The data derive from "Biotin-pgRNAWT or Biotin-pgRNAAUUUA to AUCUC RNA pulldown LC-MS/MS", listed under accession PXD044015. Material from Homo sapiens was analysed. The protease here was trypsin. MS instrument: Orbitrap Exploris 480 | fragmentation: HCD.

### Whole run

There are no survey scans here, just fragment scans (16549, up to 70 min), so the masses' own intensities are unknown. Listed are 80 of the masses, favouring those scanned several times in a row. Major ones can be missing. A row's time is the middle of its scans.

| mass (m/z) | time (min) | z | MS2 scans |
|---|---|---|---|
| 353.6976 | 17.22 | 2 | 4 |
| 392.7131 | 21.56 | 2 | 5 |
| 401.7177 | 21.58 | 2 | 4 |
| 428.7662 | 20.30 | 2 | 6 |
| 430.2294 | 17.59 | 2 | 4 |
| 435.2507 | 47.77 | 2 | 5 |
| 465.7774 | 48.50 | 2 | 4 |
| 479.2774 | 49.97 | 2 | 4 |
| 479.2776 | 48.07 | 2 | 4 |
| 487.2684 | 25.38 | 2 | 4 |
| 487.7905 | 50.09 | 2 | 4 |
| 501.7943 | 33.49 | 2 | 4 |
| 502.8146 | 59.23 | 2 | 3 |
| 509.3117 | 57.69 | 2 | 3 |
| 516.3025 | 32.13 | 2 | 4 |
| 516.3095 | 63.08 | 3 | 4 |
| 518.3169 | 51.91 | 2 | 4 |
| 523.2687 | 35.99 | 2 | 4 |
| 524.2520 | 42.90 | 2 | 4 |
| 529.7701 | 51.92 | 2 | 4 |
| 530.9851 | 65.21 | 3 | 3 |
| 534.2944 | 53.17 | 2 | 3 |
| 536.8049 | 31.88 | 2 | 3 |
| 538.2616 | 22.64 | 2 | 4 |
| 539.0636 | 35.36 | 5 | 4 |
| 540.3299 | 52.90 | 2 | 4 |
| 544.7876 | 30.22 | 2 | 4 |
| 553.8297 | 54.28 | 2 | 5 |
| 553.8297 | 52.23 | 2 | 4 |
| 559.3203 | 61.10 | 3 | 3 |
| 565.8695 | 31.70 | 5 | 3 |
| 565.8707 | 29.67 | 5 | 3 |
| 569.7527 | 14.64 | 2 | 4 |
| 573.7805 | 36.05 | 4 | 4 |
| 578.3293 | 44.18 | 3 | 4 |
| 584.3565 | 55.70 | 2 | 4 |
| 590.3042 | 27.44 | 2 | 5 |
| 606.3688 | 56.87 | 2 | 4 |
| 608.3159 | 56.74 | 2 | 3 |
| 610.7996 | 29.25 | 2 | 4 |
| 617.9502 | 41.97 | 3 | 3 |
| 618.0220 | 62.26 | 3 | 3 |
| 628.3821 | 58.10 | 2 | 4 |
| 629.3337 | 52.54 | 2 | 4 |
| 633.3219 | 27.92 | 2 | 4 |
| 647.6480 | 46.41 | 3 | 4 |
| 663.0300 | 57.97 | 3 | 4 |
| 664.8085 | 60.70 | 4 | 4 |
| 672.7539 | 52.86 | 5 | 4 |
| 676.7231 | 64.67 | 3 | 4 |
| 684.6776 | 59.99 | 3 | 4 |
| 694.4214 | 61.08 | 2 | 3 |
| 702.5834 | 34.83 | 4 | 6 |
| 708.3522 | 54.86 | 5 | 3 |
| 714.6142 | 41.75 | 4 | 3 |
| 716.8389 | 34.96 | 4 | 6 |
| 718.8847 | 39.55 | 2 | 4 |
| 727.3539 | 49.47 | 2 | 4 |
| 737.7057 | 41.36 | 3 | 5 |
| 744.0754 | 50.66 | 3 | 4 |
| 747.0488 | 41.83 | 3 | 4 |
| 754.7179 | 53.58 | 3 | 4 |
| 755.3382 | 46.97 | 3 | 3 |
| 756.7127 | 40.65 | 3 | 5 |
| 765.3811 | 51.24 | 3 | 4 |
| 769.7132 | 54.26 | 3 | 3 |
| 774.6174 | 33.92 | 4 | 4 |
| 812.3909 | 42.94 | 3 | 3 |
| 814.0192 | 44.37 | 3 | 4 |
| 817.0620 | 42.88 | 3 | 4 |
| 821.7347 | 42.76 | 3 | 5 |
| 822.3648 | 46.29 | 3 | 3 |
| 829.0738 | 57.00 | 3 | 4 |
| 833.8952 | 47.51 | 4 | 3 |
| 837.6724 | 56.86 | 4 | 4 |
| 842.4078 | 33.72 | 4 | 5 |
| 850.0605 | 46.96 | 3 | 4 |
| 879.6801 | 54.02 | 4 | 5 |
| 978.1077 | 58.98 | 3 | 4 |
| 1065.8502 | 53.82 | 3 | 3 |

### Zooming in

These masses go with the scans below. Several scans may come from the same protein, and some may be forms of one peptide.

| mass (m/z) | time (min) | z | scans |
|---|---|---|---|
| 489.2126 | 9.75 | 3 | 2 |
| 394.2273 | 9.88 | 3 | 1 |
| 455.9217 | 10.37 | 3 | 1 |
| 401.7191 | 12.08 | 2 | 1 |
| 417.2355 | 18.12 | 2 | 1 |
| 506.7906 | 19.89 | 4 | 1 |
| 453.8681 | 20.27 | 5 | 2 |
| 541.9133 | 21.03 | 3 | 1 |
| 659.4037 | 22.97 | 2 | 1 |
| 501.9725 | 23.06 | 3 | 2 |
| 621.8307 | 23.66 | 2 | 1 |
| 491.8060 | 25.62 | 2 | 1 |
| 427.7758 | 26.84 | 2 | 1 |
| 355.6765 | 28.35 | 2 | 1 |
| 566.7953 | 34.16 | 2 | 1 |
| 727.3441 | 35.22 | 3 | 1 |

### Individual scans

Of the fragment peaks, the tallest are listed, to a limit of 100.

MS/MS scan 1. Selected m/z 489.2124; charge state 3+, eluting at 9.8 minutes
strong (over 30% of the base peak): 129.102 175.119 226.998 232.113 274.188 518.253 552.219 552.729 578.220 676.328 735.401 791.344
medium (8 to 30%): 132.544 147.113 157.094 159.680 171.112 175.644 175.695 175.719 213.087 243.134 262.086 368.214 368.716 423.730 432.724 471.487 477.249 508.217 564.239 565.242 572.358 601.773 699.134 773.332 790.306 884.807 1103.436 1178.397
Assigned peaks: y1 at 175.12, y2 at 274.19, y4 at 518.25, b5 at 578.22, y6 at 676.33, y7-H2O at 773.33, b7 at 790.31, y7 at 791.34
First choice: KC[+57.0215]DSSPDSAEDVR (0.99)
Protein: Alpha-2-HS-glycoprotein (AHSG, P12763, Bos taurus), a common contaminant

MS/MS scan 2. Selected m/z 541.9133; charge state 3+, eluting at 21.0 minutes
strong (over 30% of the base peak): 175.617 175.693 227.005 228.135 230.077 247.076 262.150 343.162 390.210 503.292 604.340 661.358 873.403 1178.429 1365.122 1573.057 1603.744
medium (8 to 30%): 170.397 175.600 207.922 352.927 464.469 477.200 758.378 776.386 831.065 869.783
Assigned peaks: b2 at 228.14, ND internal at 230.08, DM internal at 247.08, y2 at 262.15, b3 at 343.16, y3 at 390.21, y4 at 503.29, y5 at 604.34, y6 at 661.36, y7-H2O at 758.38, y7 at 776.39, y8-H2O at 873.40
First choice: LNDMASTDDGTLQSR (0.99)
Protein: Ran-binding protein 3 (RANBP3, Q9H6Z4)

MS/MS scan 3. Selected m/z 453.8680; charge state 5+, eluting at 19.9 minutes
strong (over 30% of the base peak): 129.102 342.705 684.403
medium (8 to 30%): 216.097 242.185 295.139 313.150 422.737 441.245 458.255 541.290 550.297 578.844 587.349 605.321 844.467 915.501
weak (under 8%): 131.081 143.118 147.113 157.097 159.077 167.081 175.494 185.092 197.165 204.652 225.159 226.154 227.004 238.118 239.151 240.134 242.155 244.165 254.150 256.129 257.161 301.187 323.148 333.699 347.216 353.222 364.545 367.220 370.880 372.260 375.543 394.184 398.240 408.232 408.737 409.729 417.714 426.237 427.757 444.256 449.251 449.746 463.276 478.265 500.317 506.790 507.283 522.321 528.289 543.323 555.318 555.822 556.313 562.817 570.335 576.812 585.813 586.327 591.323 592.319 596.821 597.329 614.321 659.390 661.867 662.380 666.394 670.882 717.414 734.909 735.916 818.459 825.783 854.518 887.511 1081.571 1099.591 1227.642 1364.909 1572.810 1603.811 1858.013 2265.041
Assigned peaks: y1-H2O at 129.10, y1 at 147.11, SAG internal at 216.10, b2-NH3 at 225.16, y2-H2O at 226.15, APS-H2O internal at 238.12, b2 at 242.19, y2 at 244.17, APS internal at 256.13, PSQ-H2O internal at 295.14, PSQ internal at 313.15, HGQ internal at 323.15, y6-H2O^2+ at 333.70, y6^2+ at 342.71, y3 at 372.26, HGQA internal at 394.18, y8^2+ at 427.76, PSQK internal at 441.25, y9^2+ at 463.28, y4 at 500.32, y10^2+ at 506.79, b10^2+ at 543.32, y11^2+ at 555.32, y11^2+ iso1 at 555.82, b11^2+ at 578.84, y5 at 587.35, PPTLIH internal at 659.39, b13-NH3^2+ at 662.38, y6-H2O at 666.39, b13^2+ at 670.88, y6 at 684.40, b15^2+ at 734.91
First choice: LKPPTLIHGQAPSAGLPSQKPK (0.99)
Protein: Ran-binding protein 3 (RANBP3, Q9H6Z4)

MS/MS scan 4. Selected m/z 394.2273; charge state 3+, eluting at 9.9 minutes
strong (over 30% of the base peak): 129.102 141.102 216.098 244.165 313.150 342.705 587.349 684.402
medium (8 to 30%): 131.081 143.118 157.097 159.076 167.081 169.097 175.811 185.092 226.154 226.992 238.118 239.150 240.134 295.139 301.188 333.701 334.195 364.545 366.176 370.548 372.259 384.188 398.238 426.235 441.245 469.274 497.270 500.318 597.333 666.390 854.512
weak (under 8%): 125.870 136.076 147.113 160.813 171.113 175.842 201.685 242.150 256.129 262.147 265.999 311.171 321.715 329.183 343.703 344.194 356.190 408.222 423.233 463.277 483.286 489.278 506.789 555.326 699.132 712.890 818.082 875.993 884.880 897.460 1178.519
Compared with scan 3, the neutral mass is about 1084.64 Da lighter. Shared peaks include that scan's y3, y4, y5, y6, y6^2+, y9^2+, y10^2+ and y11^2+.
Assigned peaks: y1-H2O at 129.10, SA-CO internal at 131.08, a2 at 141.10, GL-CO internal at 143.12, y1 at 147.11, PS-CO internal at 157.10, SA internal at 159.08, PS-H2O internal at 167.08, b2 at 169.10, GL internal at 171.11, PS internal at 185.09, SQ internal at 216.10, y2-H2O at 226.15, b3-H2O at 238.12, y4-NH3^2+ at 242.15, y2 at 244.17, b3 at 256.13, PSQ-H2O internal at 295.14, PSQ internal at 313.15, SAGL internal at 329.18, y6-H2O^2+ at 333.70, y6-NH3^2+ at 334.20, y6^2+ at 342.71, SQK internal at 344.19, a5 at 356.19, b5-H2O at 366.18, y11^3+ at 370.55, y3 at 372.26, b5 at 384.19, LPSQ internal at 426.24, PSQK internal at 441.25, y9^2+ at 463.28, a6 at 469.27, y4-NH3 at 483.29, b6 at 497.27, y4 at 500.32, y10^2+ at 506.79, y11^2+ at 555.33, y5 at 587.35, y6-H2O at 666.39, y6 at 684.40, y8 at 854.51
First choice: APSAGLPSQKPK (0.99)
Protein: Ran-binding protein 3 (RANBP3, Q9H6Z4)

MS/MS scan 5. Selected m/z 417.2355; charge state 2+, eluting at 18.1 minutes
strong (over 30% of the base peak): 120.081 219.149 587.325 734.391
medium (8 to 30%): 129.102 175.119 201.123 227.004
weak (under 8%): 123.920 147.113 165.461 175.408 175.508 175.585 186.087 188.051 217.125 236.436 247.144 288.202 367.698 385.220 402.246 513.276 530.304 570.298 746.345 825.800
Assigned peaks: imm. F at 120.08, y1 at 175.12, GQ internal at 186.09, a2 at 219.15, b2 at 247.14, y2 at 288.20, y6^2+ at 367.70, y3-NH3 at 385.22, y3 at 402.25, y4-NH3 at 513.28, y4 at 530.30, y5-NH3 at 570.30, y5 at 587.33, y6 at 734.39
First choice: VFGQNLR (0.99)
Protein: Ran-binding protein 3 (RANBP3, Q9H6Z4)

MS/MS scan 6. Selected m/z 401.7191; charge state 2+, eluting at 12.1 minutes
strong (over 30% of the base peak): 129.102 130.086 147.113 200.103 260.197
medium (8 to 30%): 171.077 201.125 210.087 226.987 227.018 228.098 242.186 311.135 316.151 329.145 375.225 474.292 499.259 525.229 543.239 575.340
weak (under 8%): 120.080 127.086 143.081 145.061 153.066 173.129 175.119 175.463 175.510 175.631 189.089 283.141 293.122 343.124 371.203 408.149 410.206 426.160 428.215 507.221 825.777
Assigned peaks: y1-H2O at 129.10, y1-NH3 at 130.09, y1 at 147.11, y2-H2O at 242.19, y2 at 260.20, b3-H2O at 311.14, b3 at 329.15, y3 at 375.23, b4-H2O at 410.21, b4 at 428.22, y4 at 474.29, b5-H2O at 525.23, b5 at 543.24
First choice: [+43.0058]-GDIVDIK (0.55); else EINADIK (0.20); else something else (0.25)
The evidence is split between these peptides.
Protein: Large ribosomal subunit protein eL21 (RPL21, P46778), if the peptide is right

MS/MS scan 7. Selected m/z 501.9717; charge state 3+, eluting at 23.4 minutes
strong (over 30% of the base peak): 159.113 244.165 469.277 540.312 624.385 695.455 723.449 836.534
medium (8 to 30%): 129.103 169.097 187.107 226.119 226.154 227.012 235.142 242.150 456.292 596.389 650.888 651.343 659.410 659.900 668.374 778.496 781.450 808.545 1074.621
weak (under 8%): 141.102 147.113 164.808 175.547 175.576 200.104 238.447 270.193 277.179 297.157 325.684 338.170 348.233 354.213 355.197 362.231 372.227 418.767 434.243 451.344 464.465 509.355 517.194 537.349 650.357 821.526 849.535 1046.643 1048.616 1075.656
Assigned peaks: y1-H2O at 129.10, y1 at 147.11, a2 at 159.11, b2-H2O at 169.10, b2 at 187.11, QA internal at 200.10, PQ internal at 226.12, y2-H2O at 226.15, y4^2+ at 235.14, LQ internal at 242.15, y2 at 244.17, LR internal at 270.19, b5^2+ at 277.18, QAP internal at 297.16, y3-H2O at 354.21, y3-NH3 at 355.20, b7^2+ at 362.23, y3 at 372.23, b8^2+ at 418.77, b4 at 456.29, y4 at 469.28, y5 at 540.31, a6 at 596.39, b6 at 624.39, y12-NH3^2+ at 650.89, y6-NH3 at 651.34, y12^2+ at 659.41, y6 at 668.37, a7 at 695.46, b7 at 723.45, y7 at 781.45, a8 at 808.55, b8 at 836.53, y10 at 1048.62
First choice: SVLRPAVLQAPQPK (0.99)
Protein: Ran-binding protein 3 (RANBP3, Q9H6Z4)

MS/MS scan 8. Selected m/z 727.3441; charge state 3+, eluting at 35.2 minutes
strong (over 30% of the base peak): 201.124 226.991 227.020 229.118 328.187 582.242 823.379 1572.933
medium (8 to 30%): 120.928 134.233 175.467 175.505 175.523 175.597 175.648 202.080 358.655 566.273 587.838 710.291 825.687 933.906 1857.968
Assigned peaks: a2 at 201.12, SN internal at 202.08, b2 at 229.12, b3 at 328.19, y4 at 582.24, y5 at 710.29, y6 at 823.38
First choice: VEVITGEEAESNVLQM[+15.9949]QC[+57.0215]K (0.90)
Protein: Ran-binding protein 3 (RANBP3, Q9H6Z4)

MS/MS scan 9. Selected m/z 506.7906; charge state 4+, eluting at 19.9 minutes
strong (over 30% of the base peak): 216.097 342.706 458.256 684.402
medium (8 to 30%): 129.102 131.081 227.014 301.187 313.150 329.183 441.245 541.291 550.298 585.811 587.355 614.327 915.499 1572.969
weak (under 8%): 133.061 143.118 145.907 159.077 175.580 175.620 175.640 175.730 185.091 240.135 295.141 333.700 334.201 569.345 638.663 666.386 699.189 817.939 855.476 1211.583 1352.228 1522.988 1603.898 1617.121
Compared with scan 3, the neutral mass is about 241.17 Da lighter. Recurring here: that scan's y5, y6 and y6^2+. Moved by the same mass, divided by the ion's charge: scan 3's b11^2+ to 458.26 (b9^2+ here), b13^2+ to 550.30 (b11^2+ here), b15^2+ to 614.33 (b13^2+ here).
Assigned peaks: y1-H2O at 129.10, SA-CO internal at 131.08, SA internal at 159.08, PS internal at 185.09, SQ internal at 216.10, PSQ-H2O internal at 295.14, PSQ internal at 313.15, SAGL internal at 329.18, y6-H2O^2+ at 333.70, y6^2+ at 342.71, PSQK internal at 441.25, b9^2+ at 458.26, b11-H2O^2+ at 541.29, b11^2+ at 550.30, y5-H2O at 569.35, b12^2+ at 585.81, y5 at 587.36, b13^2+ at 614.33, y6-H2O at 666.39, y6 at 684.40, b17-H2O^2+ at 817.94, b9 at 915.50
First choice: PPTLIHGQAPSAGLPSQKPK (0.90)
Protein: Ran-binding protein 3 (RANBP3, Q9H6Z4)

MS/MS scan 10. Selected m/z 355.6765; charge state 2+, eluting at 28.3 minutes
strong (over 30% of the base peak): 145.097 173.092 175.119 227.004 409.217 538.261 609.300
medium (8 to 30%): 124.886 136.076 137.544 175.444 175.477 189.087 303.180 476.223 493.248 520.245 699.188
Assigned peaks: imm. Y at 136.08, a2 at 145.10, b2 at 173.09, y5 at 538.26, y6 at 609.30
First choice: TANGGYK (0.85); else something else (0.15)
Protein: Multicilin (MCIDAS, D6RGH6)

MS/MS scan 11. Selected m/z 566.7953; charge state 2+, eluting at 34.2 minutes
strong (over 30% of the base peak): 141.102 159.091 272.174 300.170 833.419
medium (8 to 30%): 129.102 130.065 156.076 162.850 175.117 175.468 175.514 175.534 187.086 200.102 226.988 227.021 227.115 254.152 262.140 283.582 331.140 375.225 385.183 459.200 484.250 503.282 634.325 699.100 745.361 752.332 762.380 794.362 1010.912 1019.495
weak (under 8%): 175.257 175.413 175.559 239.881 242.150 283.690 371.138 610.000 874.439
Assigned peaks: y1-H2O at 129.10, imm. W at 159.09, y2 at 262.14, a2 at 272.17, b2 at 300.17, y3 at 375.23, AQMQ internal at 459.20, y4 at 503.28, y5 at 634.33, y6-NH3 at 745.36, y6 at 762.38, y7 at 833.42, y8 at 1019.50
First choice: LWAQMQIDK (0.99)
Protein: Ran-binding protein 3 (RANBP3, Q9H6Z4)

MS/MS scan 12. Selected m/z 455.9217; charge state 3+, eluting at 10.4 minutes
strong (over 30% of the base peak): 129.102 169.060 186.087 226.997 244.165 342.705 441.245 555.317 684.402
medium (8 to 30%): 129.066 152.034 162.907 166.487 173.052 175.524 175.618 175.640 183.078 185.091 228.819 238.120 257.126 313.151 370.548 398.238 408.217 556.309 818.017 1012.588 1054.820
Compared with scan 4, this peptide measures about 185.08 Da heavier. Shared peaks include that scan's y2, y6, y6^2+, y11^2+ and y11^3+.
Assigned peaks: AG internal at 129.07, y1-H2O at 129.10, b2-NH3 at 169.06, PS internal at 185.09, b2 at 186.09, y2 at 244.17, b3 at 257.13, PSQ internal at 313.15, y6^2+ at 342.71, y11^3+ at 370.55, PSQK internal at 441.25, y11^2+ at 555.32, y6 at 684.40, y10 at 1012.59
First choice: GQAPSAGLPSQKPK (0.90)
Protein: Ran-binding protein 3 (RANBP3, Q9H6Z4)

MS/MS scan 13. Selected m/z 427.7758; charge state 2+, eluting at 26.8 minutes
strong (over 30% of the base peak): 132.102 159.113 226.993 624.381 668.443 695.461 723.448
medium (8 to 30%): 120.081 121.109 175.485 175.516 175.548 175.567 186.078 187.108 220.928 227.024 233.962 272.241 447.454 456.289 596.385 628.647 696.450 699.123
Against scan 7, the neutral mass is about 649.36 Da lighter. Shared peaks include that scan's b2, b4, b6 and b7.
Assigned peaks: y1 at 132.10, a2 at 159.11, b2 at 187.11, b4 at 456.29, a6 at 596.39, b6 at 624.38, y6 at 668.44, b7 at 723.45
First choice: SVLRPAVL (0.95)
Protein: Ran-binding protein 3 (RANBP3, Q9H6Z4)

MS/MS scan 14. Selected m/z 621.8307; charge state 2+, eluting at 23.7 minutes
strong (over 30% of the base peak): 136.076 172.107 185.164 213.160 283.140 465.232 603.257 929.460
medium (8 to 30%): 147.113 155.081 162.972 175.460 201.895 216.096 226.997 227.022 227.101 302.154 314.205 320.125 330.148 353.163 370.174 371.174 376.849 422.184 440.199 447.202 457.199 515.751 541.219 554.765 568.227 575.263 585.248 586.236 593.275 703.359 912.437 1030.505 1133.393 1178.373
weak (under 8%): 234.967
Assigned peaks: y1 at 147.11, a2 at 185.16, b2 at 213.16, b3 at 314.21, y8^2+ at 465.23, y9^2+ at 515.75, y6 at 703.36, y8-NH3 at 912.44, y8 at 929.46, y9 at 1030.51
First choice: VLTPEEQLADK (0.55); else something else (0.45)
Protein: Eukaryotic translation initiation factor 3 subunit J (EIF3J, O75822), if the peptide is right

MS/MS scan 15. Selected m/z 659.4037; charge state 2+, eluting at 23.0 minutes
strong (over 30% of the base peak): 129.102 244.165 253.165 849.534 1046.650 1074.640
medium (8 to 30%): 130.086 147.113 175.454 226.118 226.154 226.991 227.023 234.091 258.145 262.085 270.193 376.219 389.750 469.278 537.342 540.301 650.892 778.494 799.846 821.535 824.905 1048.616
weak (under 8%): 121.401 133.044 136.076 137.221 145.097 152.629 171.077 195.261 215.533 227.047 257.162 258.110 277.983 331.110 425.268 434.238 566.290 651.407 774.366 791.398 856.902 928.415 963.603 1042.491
Against scan 7, the neutral mass is about 186.10 Da lighter. Recurring here: scan 7's y1, y2, y4 and y10. Moved by the same mass: scan 7's b4 to 270.19 (b2 here).
Assigned peaks: y1-H2O at 129.10, y1-NH3 at 130.09, y1 at 147.11, PQ internal at 226.12, y2-H2O at 226.15, y2 at 244.17, b2-NH3 at 253.17, b2 at 270.19, b7^2+ at 389.75, b8^2+ at 425.27, y4 at 469.28, parent-NH3^2+ at 650.89, b7 at 778.49, a8 at 821.54, b8 at 849.53, a10 at 1046.65, y10 at 1048.62, b10 at 1074.64
First choice: LRPAVLQAPQPK (0.99)
Protein: Ran-binding protein 3 (RANBP3, Q9H6Z4)

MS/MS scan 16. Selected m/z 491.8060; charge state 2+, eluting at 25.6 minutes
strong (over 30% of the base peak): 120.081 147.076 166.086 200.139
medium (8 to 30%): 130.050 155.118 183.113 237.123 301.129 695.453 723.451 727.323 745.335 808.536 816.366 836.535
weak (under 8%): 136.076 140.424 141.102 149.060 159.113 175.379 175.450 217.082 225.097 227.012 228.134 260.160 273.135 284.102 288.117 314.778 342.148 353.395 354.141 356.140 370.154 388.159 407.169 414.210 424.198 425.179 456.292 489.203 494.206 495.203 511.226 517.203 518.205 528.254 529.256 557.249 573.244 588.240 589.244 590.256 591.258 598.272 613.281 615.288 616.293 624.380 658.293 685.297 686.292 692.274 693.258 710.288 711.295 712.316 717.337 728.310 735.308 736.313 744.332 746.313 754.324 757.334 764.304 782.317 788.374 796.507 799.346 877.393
Against scan 13, this peptide measures about 128.06 Da heavier. Recurring here: scan 13's b4, b6 and b7. Moved by the same mass: that scan's y1 to 260.16 (y2 here), y6 to 796.51 (y7 here).
Assigned peaks: y1-NH3 at 130.05, y1 at 147.08, a2 at 159.11, y2 at 260.16, b4 at 456.29, b6 at 624.38, a7 at 695.45, b7 at 723.45, y7 at 796.51, a8 at 808.54, b8 at 836.54
First choice: SVLRPAVLQ (0.98)
Protein: Ran-binding protein 3 (RANBP3, Q9H6Z4)

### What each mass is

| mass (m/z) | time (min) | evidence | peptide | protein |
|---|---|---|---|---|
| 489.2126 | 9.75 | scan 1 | KC[+57.0215]DSSPDSAEDVR | AHSG of Bos taurus, a contaminant |
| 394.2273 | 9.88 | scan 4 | APSAGLPSQKPK | RANBP3 |
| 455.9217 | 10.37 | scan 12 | GQAPSAGLPSQKPK | RANBP3 |
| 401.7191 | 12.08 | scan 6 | [+43.0058]-GDIVDIK (uncertain) | RPL21, if the peptide is right |
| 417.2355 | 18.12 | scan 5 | VFGQNLR | RANBP3 |
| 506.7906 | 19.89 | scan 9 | PPTLIHGQAPSAGLPSQKPK | RANBP3 |
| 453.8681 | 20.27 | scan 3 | LKPPTLIHGQAPSAGLPSQKPK | RANBP3 |
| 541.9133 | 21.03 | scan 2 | LNDMASTDDGTLQSR | RANBP3 |
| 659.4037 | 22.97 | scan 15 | LRPAVLQAPQPK | RANBP3 |
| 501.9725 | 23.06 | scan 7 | SVLRPAVLQAPQPK | RANBP3 |
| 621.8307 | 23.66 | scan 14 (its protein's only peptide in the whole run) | VLTPEEQLADK (uncertain) | EIF3J, if the peptide is right (rests on one peptide) |
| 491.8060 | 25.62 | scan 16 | SVLRPAVLQ | RANBP3 |
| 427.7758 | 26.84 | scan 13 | SVLRPAVL | RANBP3 |
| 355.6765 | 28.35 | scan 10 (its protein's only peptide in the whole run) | TANGGYK | MCIDAS (rests on one peptide) |
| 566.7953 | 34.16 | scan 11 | LWAQMQIDK | RANBP3 |
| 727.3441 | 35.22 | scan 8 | VEVITGEEAESNVLQM[+15.9949]QC[+57.0215]K | RANBP3 |

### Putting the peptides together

- Scans 2, 3, 4, 5, 7, 8, 9, 11, 12, 13, 15 and 16: 12 peptides of Ran-binding protein 3 (RANBP3, Q9H6Z4). These scans cover residues 144-165, 170-183, 261-267, 389-407, 428-442 and 459-467 of its 567 residues.